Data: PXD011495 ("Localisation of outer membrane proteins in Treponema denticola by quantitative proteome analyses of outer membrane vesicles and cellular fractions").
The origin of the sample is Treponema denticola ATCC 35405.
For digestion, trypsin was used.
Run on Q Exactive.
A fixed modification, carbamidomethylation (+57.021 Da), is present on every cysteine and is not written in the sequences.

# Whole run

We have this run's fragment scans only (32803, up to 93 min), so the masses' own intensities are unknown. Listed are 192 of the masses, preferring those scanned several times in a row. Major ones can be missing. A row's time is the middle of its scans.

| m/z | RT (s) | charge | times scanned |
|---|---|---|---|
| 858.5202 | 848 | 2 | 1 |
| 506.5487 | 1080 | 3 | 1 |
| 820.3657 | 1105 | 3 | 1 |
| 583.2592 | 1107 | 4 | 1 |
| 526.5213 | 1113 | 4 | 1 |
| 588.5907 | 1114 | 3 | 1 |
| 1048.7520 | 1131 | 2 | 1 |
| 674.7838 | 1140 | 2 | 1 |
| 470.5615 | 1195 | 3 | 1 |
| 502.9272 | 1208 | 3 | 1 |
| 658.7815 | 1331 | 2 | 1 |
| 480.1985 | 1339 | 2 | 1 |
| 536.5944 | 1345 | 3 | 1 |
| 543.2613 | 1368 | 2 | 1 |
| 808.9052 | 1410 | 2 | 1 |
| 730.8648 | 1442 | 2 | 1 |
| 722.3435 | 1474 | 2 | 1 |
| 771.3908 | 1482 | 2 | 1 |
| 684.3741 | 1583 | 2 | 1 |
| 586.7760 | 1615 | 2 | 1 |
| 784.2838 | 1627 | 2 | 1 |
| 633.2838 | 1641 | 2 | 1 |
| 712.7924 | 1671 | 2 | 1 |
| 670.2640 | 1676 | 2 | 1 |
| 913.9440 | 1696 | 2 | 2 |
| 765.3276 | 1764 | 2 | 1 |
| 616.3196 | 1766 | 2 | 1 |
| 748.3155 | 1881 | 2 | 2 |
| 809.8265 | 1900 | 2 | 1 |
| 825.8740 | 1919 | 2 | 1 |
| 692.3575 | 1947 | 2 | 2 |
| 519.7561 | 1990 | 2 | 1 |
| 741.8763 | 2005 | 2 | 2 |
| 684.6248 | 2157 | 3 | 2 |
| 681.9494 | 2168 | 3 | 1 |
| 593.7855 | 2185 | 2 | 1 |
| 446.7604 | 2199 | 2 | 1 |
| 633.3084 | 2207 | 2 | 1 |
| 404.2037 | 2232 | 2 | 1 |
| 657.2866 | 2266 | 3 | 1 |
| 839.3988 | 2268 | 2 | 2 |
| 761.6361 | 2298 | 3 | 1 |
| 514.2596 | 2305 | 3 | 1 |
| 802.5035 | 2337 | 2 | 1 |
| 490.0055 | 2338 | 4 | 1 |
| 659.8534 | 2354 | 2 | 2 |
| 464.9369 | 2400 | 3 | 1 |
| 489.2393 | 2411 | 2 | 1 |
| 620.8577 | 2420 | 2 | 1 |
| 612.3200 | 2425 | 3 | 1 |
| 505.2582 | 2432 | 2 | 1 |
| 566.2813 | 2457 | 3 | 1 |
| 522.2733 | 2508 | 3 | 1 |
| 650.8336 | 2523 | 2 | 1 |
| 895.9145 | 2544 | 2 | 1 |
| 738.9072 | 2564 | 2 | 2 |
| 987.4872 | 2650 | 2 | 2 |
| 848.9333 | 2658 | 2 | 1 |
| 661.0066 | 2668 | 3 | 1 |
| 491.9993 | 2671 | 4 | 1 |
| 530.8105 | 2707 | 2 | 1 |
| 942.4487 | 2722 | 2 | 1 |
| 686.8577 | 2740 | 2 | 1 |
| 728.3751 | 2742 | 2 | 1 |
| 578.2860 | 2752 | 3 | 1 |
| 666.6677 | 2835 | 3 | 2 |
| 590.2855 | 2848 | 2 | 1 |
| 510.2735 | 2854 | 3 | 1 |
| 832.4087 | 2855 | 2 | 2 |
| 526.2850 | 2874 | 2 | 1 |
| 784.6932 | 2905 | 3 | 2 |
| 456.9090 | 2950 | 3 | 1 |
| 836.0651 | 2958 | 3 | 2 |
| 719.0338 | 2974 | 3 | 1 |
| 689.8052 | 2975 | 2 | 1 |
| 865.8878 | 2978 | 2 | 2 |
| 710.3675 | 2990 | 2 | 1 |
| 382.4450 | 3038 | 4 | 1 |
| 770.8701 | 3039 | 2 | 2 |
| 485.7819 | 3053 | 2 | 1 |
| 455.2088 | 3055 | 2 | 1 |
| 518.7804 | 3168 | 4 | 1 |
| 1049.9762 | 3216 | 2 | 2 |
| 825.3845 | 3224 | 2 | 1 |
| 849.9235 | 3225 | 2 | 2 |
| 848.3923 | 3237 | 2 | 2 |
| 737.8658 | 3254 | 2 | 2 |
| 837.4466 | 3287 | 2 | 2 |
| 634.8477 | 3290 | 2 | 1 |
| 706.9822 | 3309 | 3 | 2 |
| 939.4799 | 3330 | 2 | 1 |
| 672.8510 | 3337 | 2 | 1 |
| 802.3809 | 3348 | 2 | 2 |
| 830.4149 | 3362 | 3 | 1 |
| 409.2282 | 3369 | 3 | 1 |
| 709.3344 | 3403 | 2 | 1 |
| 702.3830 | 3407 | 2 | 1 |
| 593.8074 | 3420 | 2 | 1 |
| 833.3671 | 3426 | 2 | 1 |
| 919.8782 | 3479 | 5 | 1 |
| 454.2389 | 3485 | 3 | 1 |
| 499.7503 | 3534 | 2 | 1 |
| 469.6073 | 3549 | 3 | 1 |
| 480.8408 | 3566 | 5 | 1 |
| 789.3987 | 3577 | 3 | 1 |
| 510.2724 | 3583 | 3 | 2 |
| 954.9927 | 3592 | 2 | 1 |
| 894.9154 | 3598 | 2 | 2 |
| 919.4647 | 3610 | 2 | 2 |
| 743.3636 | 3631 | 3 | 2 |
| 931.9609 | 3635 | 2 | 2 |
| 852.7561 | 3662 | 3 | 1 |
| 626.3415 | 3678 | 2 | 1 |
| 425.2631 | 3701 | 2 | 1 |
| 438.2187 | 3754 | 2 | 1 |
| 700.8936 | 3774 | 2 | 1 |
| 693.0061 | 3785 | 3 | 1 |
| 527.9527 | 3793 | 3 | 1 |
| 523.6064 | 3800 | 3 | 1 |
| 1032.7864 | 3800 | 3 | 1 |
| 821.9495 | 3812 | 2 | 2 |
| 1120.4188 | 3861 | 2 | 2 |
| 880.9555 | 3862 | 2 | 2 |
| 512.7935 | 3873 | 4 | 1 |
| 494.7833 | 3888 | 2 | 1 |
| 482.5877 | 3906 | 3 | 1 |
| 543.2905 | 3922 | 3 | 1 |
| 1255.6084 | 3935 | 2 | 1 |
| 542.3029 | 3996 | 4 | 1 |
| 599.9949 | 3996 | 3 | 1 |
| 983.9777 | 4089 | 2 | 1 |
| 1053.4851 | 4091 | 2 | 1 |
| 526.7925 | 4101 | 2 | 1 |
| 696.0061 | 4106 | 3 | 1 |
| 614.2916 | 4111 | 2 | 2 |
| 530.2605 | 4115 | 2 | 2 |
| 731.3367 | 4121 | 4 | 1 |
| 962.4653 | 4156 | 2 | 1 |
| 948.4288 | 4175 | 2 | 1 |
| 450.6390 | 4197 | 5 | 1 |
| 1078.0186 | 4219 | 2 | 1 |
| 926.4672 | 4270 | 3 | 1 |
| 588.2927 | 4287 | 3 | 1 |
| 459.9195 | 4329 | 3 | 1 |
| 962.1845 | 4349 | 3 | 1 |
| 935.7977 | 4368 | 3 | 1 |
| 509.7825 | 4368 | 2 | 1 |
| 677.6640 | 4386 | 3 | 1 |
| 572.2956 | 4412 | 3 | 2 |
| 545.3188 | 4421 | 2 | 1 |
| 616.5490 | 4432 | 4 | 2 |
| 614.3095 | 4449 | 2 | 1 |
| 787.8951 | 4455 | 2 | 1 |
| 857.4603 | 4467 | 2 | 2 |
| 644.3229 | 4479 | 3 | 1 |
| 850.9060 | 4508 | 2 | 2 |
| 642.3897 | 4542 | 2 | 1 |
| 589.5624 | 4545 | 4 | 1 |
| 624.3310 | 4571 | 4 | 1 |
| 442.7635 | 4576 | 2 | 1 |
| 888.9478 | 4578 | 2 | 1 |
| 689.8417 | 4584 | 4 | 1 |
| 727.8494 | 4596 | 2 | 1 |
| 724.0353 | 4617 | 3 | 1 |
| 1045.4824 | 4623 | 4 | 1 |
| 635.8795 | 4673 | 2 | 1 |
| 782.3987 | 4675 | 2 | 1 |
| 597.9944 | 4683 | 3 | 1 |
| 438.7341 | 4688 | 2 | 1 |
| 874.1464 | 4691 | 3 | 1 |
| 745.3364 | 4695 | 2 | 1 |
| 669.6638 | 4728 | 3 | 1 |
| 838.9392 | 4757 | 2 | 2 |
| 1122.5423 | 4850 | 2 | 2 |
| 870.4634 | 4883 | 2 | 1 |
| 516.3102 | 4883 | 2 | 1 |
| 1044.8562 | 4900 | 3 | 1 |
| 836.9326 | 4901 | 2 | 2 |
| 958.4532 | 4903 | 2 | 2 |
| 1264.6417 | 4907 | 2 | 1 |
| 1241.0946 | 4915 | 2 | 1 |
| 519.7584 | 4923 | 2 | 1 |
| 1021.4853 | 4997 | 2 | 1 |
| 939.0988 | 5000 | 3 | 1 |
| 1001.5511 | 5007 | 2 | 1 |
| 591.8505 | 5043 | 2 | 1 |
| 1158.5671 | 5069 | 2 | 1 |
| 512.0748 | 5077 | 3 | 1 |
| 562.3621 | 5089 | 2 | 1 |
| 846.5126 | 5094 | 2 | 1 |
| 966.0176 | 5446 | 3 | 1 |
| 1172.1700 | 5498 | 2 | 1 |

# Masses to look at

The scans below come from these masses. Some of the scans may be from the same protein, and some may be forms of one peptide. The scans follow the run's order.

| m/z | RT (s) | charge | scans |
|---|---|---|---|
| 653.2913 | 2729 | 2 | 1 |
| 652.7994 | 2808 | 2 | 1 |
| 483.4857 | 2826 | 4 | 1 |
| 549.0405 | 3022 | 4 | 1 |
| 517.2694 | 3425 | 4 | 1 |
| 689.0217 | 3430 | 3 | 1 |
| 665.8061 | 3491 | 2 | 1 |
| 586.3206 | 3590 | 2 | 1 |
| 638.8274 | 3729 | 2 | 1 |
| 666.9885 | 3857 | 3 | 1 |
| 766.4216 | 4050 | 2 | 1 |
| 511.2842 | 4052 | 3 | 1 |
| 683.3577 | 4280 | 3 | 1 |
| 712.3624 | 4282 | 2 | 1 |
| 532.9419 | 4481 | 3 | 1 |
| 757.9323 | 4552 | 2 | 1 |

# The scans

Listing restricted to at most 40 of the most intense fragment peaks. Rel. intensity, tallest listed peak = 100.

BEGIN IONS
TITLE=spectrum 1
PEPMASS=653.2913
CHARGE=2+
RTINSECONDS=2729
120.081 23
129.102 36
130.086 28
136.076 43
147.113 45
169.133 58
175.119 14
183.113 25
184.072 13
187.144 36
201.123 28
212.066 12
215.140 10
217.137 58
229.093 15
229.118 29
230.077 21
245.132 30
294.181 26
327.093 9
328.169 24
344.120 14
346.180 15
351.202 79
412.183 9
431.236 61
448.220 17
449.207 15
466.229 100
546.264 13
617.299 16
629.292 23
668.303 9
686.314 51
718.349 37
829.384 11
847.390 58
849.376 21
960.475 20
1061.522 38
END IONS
Interpretation: IDNNYGYN[Deamidated]GFK (high)
What each peak is:
m/z 120.081: imm(F)
m/z 129.102: y1-H2O
m/z 130.086: y1-NH3
m/z 136.076: imm(Y)
m/z 147.113: y1
m/z 201.123: a2
m/z 229.093: internal NN
m/z 229.118: b2
m/z 230.077: internal DN
m/z 294.181: y2
m/z 344.120: internal DNN
m/z 351.202: y3
m/z 448.220: y4-H2O
m/z 449.207: y4-NH3
m/z 466.229: y4
m/z 629.292: y5
m/z 686.314: y6
m/z 849.376: y7

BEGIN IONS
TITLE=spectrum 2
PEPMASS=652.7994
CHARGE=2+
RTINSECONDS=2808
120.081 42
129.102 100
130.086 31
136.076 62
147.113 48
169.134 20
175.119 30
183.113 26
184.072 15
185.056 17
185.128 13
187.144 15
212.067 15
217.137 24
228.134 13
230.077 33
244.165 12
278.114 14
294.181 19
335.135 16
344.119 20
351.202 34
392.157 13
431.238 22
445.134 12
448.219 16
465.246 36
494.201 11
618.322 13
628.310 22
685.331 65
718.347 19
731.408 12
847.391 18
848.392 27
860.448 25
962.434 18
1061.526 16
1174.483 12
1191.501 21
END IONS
Relative to scan 1, this peptide measures about 0.98 Da lighter. Shared peaks include scan 1's y1, y2 and y3. Moved by the same mass: scan 1's y4 to 465.246, y5 to 628.310, y6 to 685.331, y7 to 848.392.
Interpretation: IDNNYGYNGFK (high)
What each peak is:
m/z 120.081: imm(F)
m/z 129.102: y1-H2O
m/z 130.086: y1-NH3
m/z 136.076: imm(Y)
m/z 147.113: y1
m/z 230.077: internal DN
m/z 278.114: internal NY
m/z 294.181: y2
m/z 335.135: internal NYG
m/z 344.119: internal DNN
m/z 351.202: y3
m/z 392.157: internal NNY
m/z 448.219: y4-NH3
m/z 465.246: y4
m/z 628.310: y5
m/z 685.331: y6
m/z 848.392: y7
m/z 962.434: y8
m/z 1174.483: y10-NH3
m/z 1191.501: y10

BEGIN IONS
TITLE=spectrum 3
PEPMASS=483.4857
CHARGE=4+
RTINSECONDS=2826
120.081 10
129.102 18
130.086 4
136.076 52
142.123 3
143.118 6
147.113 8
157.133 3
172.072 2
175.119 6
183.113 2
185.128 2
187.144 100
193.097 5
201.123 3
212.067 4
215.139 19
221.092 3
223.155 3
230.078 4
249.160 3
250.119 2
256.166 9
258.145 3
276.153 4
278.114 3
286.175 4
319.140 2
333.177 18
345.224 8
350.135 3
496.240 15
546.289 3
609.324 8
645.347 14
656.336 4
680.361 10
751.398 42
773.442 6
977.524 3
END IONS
Interpretation: IDNNYGYNGFKYHGIR (fairly high)
What each peak is:
m/z 120.081: imm(F)
m/z 136.076: imm(Y)
m/z 175.119: y1
m/z 201.123: a2
m/z 319.140: internal NGF
m/z 345.224: y3
m/z 546.289: y9 2+
m/z 645.347: y5
m/z 656.336: y11 2+
m/z 773.442: y6
m/z 977.524: y8

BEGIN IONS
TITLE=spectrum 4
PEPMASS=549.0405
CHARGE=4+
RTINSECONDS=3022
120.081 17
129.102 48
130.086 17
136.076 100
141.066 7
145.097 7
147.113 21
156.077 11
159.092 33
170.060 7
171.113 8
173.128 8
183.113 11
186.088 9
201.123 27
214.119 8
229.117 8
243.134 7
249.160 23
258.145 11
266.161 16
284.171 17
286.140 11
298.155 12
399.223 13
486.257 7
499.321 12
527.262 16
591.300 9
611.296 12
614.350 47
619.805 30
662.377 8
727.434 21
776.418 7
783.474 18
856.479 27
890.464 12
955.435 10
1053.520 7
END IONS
Interpretation: KSIGLDLEVGGAYNNHQLHK (high)
What each peak is:
m/z 129.102: y1-H2O
m/z 130.086: y1-NH3
m/z 136.076: imm(Y)
m/z 147.113: y1
m/z 171.113: internal IG
m/z 173.128: internal SI-CO
m/z 183.113: internal SI-H2O
m/z 186.088: internal GGA
m/z 201.123: internal SI
m/z 214.119: internal VGG
m/z 229.117: internal LD
m/z 243.134: internal LE
m/z 258.145: internal SIG
m/z 266.161: y2-H2O
m/z 284.171: y2
m/z 286.140: internal GLD
m/z 399.223: internal IGLD
m/z 499.321: b5
m/z 527.262: y8 2+
m/z 591.300: y10 2+
m/z 611.296: y11-NH3 2+
m/z 614.350: b6
m/z 619.805: y11 2+
m/z 662.377: y5
m/z 727.434: b7
m/z 776.418: y6
m/z 856.479: b8
m/z 890.464: y7
m/z 1053.520: y8

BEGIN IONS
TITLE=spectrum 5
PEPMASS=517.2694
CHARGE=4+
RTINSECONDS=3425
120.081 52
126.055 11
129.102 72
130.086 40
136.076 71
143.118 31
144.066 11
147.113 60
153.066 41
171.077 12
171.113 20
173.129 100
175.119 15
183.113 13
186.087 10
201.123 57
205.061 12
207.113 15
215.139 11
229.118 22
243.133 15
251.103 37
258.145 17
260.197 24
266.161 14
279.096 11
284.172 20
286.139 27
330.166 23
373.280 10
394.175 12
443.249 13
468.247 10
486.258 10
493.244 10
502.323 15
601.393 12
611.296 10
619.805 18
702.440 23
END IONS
Interpretation: SIGLDLEVGGAYNNHQLHK picked at isotope +1 (fairly high)
What each peak is:
m/z 129.102: y1-H2O
m/z 130.086: y1-NH3
m/z 136.076: imm(Y)
m/z 143.118: internal IG-CO
m/z 147.113: y1
m/z 171.113: internal IG
m/z 173.129: a2
m/z 183.113: b2-H2O
m/z 186.087: internal GGA
m/z 201.123: b2
m/z 215.139: internal LE-CO
m/z 229.118: internal LD
m/z 243.133: internal LE
m/z 258.145: b3
m/z 266.161: y2-H2O
m/z 284.172: y2
m/z 286.139: internal GLD
m/z 468.247: b5-H2O
m/z 486.258: b5
m/z 611.296: y11-NH3 2+
m/z 619.805: y11 2+

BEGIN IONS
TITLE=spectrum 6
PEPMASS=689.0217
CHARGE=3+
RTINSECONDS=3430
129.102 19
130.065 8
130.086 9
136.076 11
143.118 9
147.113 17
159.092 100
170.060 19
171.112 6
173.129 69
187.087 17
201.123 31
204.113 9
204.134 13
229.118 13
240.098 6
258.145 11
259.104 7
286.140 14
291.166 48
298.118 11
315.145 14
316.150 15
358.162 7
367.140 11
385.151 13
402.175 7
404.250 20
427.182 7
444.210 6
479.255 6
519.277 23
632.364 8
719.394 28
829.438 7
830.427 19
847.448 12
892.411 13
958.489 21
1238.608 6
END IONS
Interpretation: SIGLDLEVGGAYNNHQLHK (low)
What each peak is:
m/z 129.102: y1-H2O
m/z 130.086: y1-NH3
m/z 136.076: imm(Y)
m/z 147.113: y1
m/z 173.129: a2
m/z 201.123: b2
m/z 258.145: b3
m/z 286.140: internal GLD
m/z 358.162: internal DLE
m/z 1238.608: y11

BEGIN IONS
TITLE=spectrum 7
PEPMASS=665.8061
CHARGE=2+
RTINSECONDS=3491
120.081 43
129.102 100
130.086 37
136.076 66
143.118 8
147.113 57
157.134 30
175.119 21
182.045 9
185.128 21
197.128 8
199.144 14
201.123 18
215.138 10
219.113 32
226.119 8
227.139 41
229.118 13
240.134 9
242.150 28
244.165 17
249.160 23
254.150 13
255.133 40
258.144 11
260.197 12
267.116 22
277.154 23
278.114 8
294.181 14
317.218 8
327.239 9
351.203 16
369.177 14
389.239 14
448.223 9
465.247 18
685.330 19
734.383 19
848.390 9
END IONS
Against scan 2, this peptide measures about 26.01 Da heavier. The peaks in common include scan 2's y1, y2, y3, y4, y6 and y7.
Interpretation: [Delta:H(2)C(2)]-IDNNYGYNGFK (fairly high)
What each peak is:
m/z 120.081: imm(F)
m/z 129.102: y1-H2O
m/z 130.086: y1-NH3
m/z 136.076: imm(Y)
m/z 147.113: y1
m/z 227.139: a2
m/z 255.133: b2
m/z 277.154: y2-NH3
m/z 278.114: internal NY
m/z 294.181: y2
m/z 351.203: y3
m/z 369.177: b3
m/z 448.223: y4-NH3
m/z 465.247: y4
m/z 685.330: y6
m/z 848.390: y7

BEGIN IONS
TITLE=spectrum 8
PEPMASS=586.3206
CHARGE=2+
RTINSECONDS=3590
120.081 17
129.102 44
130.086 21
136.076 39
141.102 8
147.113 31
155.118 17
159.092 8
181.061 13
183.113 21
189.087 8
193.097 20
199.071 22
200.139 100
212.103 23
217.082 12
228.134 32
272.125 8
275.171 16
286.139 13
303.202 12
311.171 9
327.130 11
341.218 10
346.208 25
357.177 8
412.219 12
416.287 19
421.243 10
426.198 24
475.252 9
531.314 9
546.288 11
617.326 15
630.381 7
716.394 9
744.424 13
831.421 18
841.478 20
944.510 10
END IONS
Interpretation: NLIDVAAEAGAK (high)
What each peak is:
m/z 129.102: y1-H2O
m/z 130.086: y1-NH3
m/z 147.113: y1
m/z 200.139: a2
m/z 228.134: b2
m/z 272.125: internal AAE
m/z 275.171: y3
m/z 286.139: internal DVA
m/z 341.218: b3
m/z 346.208: y4
m/z 357.177: internal DVAA
m/z 475.252: y5
m/z 546.288: y6
m/z 617.326: y7
m/z 716.394: y8
m/z 831.421: y9
m/z 944.510: y10

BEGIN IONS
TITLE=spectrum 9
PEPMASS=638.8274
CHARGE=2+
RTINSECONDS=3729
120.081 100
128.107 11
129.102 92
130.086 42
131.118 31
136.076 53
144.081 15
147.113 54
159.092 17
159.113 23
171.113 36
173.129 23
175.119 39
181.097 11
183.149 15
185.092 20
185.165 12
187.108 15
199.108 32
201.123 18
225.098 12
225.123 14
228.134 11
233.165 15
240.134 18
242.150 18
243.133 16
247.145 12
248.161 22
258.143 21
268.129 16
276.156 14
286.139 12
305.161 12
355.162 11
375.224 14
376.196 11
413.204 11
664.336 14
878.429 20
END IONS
Interpretation: TPSIDVSAMVEK (high)
What each peak is:
m/z 129.102: y1-H2O
m/z 130.086: y1-NH3
m/z 147.113: y1
m/z 171.113: a2
m/z 181.097: b2-H2O
m/z 199.108: b2
m/z 258.143: a3
m/z 268.129: b3-H2O
m/z 276.156: y2
m/z 286.139: b3
m/z 375.224: y3
m/z 413.204: internal PSID
m/z 664.336: y6
m/z 878.429: y8

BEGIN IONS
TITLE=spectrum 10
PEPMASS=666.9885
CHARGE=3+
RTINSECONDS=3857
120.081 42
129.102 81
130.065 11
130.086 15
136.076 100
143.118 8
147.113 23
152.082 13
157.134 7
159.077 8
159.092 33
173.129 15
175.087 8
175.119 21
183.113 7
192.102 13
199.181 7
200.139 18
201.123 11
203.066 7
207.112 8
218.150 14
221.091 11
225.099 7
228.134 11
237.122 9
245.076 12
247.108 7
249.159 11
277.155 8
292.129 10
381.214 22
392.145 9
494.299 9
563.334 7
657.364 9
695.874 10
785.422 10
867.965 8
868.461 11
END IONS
Interpretation: IKDEFYMEGTGAYIYAK (fairly high)
What each peak is:
m/z 120.081: imm(F)
m/z 129.102: y1-H2O
m/z 130.086: y1-NH3
m/z 136.076: imm(Y)
m/z 147.113: y1
m/z 159.077: internal GT
m/z 200.139: y2-H2O
m/z 201.123: y2-NH3
m/z 218.150: y2
m/z 245.076: internal DE
m/z 249.159: internal YI-CO
m/z 277.155: internal YI
m/z 292.129: internal GAY
m/z 381.214: y3
m/z 392.145: internal DEF
m/z 494.299: y4
m/z 657.364: y5
m/z 785.422: y7
m/z 868.461: y8-H2O

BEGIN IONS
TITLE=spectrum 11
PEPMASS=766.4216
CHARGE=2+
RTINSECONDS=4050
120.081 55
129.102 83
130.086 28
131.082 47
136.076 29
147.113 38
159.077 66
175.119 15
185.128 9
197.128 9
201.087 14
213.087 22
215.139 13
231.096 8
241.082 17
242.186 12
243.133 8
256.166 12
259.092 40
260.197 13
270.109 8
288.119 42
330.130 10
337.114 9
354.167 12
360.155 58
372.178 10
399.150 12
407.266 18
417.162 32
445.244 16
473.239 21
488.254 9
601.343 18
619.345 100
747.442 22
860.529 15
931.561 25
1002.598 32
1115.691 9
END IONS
Interpretation: SAEELAALKPDFIK (high)
What each peak is:
m/z 120.081: imm(F)
m/z 129.102: y1-H2O
m/z 130.086: y1-NH3
m/z 131.082: a2
m/z 147.113: y1
m/z 159.077: b2
m/z 185.128: internal LA
m/z 201.087: internal AE
m/z 213.087: internal PD
m/z 215.139: internal EL-CO
m/z 231.096: internal EE-CO
m/z 241.082: internal EE-H2O
m/z 242.186: y2-H2O
m/z 243.133: internal EL
m/z 256.166: internal LAA
m/z 259.092: internal EE
m/z 260.197: y2
m/z 270.109: b3-H2O
m/z 288.119: b3
m/z 330.130: internal AEE
m/z 354.167: internal EEL-H2O
m/z 360.155: internal PDF
m/z 372.178: internal EEL
m/z 399.150: b4-H2O
m/z 407.266: y3
m/z 417.162: b4
m/z 473.239: internal PDFI
m/z 488.254: internal KPDF
m/z 619.345: y5
m/z 747.442: y6
m/z 860.529: y7
m/z 931.561: y8
m/z 1002.598: y9
m/z 1115.691: y10

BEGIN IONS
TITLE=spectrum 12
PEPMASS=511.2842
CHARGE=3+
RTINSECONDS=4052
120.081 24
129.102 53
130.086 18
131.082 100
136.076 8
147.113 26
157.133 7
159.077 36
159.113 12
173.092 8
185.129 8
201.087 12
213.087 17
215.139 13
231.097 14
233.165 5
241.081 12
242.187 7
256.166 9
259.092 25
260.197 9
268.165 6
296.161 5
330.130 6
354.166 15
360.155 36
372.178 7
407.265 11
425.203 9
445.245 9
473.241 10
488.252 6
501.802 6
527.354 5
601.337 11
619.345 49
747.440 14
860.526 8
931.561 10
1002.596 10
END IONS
Same neutral mass as scan 11, in a different charge state and at about the same time. The peaks in common include scan 11's y1, y2, y3, y5, y6, y7, y8 and y9.
Interpretation: SAEELAALKPDFIK (high)
What each peak is:
m/z 120.081: imm(F)
m/z 129.102: y1-H2O
m/z 130.086: y1-NH3
m/z 131.082: a2
m/z 147.113: y1
m/z 157.133: internal LA-CO
m/z 159.077: b2
m/z 173.092: internal AE-CO
m/z 185.129: internal LA
m/z 201.087: internal AE
m/z 213.087: internal PD
m/z 231.097: internal EE-CO
m/z 241.081: internal EE-H2O
m/z 242.187: y2-H2O
m/z 256.166: internal LAA
m/z 259.092: internal EE
m/z 260.197: y2
m/z 330.130: internal AEE
m/z 354.166: internal EEL-H2O
m/z 360.155: internal PDF
m/z 372.178: internal EEL
m/z 407.265: y3
m/z 473.241: internal PDFI
m/z 488.252: internal KPDF
m/z 501.802: y9 2+
m/z 601.337: y5-H2O
m/z 619.345: y5
m/z 747.440: y6
m/z 860.526: y7
m/z 931.561: y8
m/z 1002.596: y9

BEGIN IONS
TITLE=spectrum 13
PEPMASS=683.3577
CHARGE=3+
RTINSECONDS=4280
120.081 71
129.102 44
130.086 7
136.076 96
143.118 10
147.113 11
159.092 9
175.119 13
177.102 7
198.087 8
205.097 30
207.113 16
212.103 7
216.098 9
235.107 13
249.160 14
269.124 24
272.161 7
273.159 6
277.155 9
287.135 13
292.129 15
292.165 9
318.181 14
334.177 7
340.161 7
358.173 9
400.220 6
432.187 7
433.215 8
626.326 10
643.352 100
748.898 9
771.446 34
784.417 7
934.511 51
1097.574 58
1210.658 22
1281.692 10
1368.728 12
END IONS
Interpretation: FGIYAGASALYYKPLSGNR (high)
What each peak is:
m/z 120.081: imm(F)
m/z 136.076: imm(Y)
m/z 175.119: y1
m/z 177.102: a2
m/z 198.087: internal GAS-H2O
m/z 205.097: b2
m/z 207.113: internal YA-CO
m/z 216.098: internal GAS
m/z 235.107: internal YA
m/z 249.160: internal IY-CO
m/z 272.161: internal SAL
m/z 277.155: internal IY
m/z 287.135: internal AGAS
m/z 292.129: internal YAG
m/z 292.165: internal YK
m/z 318.181: b3
m/z 334.177: internal GIY
m/z 433.215: y4
m/z 626.326: y6-NH3
m/z 643.352: y6
m/z 748.898: y14 2+
m/z 771.446: y7
m/z 784.417: y15 2+
m/z 934.511: y8
m/z 1097.574: y9
m/z 1210.658: y10
m/z 1281.692: y11
m/z 1368.728: y12

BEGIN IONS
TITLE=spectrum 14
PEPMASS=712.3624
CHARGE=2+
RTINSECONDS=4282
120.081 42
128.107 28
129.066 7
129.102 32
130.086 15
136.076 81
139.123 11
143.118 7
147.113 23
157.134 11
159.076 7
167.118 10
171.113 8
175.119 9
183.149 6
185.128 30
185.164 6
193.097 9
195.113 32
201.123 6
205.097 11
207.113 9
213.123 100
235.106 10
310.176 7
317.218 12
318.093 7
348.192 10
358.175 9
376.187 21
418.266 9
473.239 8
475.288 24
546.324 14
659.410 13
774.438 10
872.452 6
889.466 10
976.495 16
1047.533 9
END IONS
Relative to scan 13, this peptide measures about 624.34 Da lighter. Recurring here: that scan's b2. Shifted by that mass: scan 13's y8 to 310.176 (y2 here), y9 to 473.239 (y3 here).
Interpretation: FGIYAGASALYYK (medium)
What each peak is:
m/z 120.081: imm(F)
m/z 129.102: y1-H2O
m/z 130.086: y1-NH3
m/z 136.076: imm(Y)
m/z 147.113: y1
m/z 205.097: b2
m/z 310.176: y2
m/z 348.192: internal IYA
m/z 473.239: y3
m/z 872.452: y8

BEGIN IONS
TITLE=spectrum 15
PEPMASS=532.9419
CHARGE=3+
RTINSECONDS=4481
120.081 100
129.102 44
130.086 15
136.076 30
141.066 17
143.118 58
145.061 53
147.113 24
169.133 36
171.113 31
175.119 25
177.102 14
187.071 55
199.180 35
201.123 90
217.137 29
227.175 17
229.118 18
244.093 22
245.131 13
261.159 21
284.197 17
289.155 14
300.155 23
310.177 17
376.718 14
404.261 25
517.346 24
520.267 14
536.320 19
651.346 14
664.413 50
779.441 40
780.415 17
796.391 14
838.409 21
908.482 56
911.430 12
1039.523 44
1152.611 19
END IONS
Interpretation: SGEGLLMEDFLTRK picked at isotope +1 (high)
What each peak is:
m/z 120.081: imm(F)
m/z 129.102: y1-H2O
m/z 130.086: y1-NH3
m/z 145.061: b2
m/z 147.113: y1
m/z 244.093: internal GEG
m/z 284.197: internal GLL
m/z 300.155: internal EGL
m/z 404.261: y3
m/z 517.346: y4
m/z 520.267: y8 2+
m/z 664.413: y5
m/z 779.441: y6
m/z 908.482: y7
m/z 1039.523: y8
m/z 1152.611: y9

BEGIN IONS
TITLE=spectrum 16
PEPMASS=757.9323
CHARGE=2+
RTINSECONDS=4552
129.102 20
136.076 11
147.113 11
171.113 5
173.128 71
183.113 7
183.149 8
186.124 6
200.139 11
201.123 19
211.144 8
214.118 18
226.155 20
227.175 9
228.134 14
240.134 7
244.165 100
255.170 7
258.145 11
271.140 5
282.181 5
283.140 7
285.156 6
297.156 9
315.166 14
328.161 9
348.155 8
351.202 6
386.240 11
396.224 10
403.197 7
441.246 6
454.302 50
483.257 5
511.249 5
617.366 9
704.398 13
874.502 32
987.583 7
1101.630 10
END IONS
Interpretation: SLGGVNIGISYPLPK (high)
What each peak is:
m/z 129.102: y1-H2O
m/z 136.076: imm(Y)
m/z 147.113: y1
m/z 171.113: internal LG
m/z 173.128: a2
m/z 183.113: b2-H2O
m/z 183.149: internal PL-CO
m/z 186.124: internal VN-CO
m/z 200.139: internal NI-CO
m/z 201.123: b2
m/z 211.144: internal PL
m/z 214.118: internal VN
m/z 226.155: y2-H2O
m/z 228.134: internal NI
m/z 240.134: b3-H2O
m/z 244.165: y2
m/z 258.145: b3
m/z 271.140: internal GVN
m/z 285.156: internal NIG
m/z 297.156: b4-H2O
m/z 315.166: b4
m/z 328.161: internal GGVN
m/z 348.155: internal SYP
m/z 396.224: b5-H2O
m/z 454.302: y4
m/z 511.249: b6-NH3
m/z 617.366: y5
m/z 704.398: y6
m/z 874.502: y8
m/z 987.583: y9
m/z 1101.630: y10

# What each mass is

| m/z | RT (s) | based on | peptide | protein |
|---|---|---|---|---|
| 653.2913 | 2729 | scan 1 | IDNNYGYN[Deamidated]GFK | Outer membrane protein beta-barrel domain-containing protein (Q73KB1) |
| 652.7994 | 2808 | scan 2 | IDNNYGYNGFK | Outer membrane protein beta-barrel domain-containing protein (Q73KB1) |
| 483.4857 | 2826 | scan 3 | IDNNYGYNGFKYHGIR | Outer membrane protein beta-barrel domain-containing protein (Q73KB1) |
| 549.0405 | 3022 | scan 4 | KSIGLDLEVGGAYNNHQLHK | Outer membrane protein beta-barrel domain-containing protein (Q73KB1) |
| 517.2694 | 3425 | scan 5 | SIGLDLEVGGAYNNHQLHK picked at isotope +1 | Outer membrane protein beta-barrel domain-containing protein (Q73KB1) |
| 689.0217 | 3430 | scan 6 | SIGLDLEVGGAYNNHQLHK (uncertain) | Outer membrane protein beta-barrel domain-containing protein (Q73KB1), if the peptide is right |
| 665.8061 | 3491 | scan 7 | [Delta:H(2)C(2)]-IDNNYGYNGFK | Outer membrane protein beta-barrel domain-containing protein (Q73KB1) |
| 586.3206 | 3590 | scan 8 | NLIDVAAEAGAK | NeuB family protein (Q73P39) |
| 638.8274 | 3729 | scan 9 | TPSIDVSAMVEK | Lipoprotein (Q73J74) |
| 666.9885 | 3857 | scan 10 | IKDEFYMEGTGAYIYAK | Lipoprotein (Q73J74) |
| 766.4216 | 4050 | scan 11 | SAEELAALKPDFIK | NeuB family protein (Q73P39) |
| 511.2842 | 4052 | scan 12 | SAEELAALKPDFIK | NeuB family protein (Q73P39) |
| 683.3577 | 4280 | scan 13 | FGIYAGASALYYKPLSGNR | Outer membrane protein beta-barrel domain-containing protein (Q73KB1) |
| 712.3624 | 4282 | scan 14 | FGIYAGASALYYK (uncertain) | Outer membrane protein beta-barrel domain-containing protein (Q73KB1), if the peptide is right |
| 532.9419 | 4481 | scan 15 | SGEGLLMEDFLTRK picked at isotope +1 | NeuB family protein (Q73P39) |
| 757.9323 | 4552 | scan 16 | SLGGVNIGISYPLPK | Outer membrane protein beta-barrel domain-containing protein (Q73KB1) |

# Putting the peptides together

- Scans 1, 2, 3, 4, 5, 7, 13 and 16: 6 peptides of Outer membrane protein beta-barrel domain-containing protein (TDE_2308, Q73KB1). These scans cover residues 23-58, 61-75 and 156-174 of its 209 residues. Scans 6 and 14 may belong here too.
- Scans 8, 11, 12 and 15: 3 peptides of NeuB family protein (TDE_0960, Q73P39). These scans cover residues 39-50, 116-129 and 366-379 of its 379 residues.
- Scans 9 and 10: 2 peptides of Lipoprotein (TDE_2702, Q73J74). These scans cover residues 380-391 and 541-557 of its 580 residues.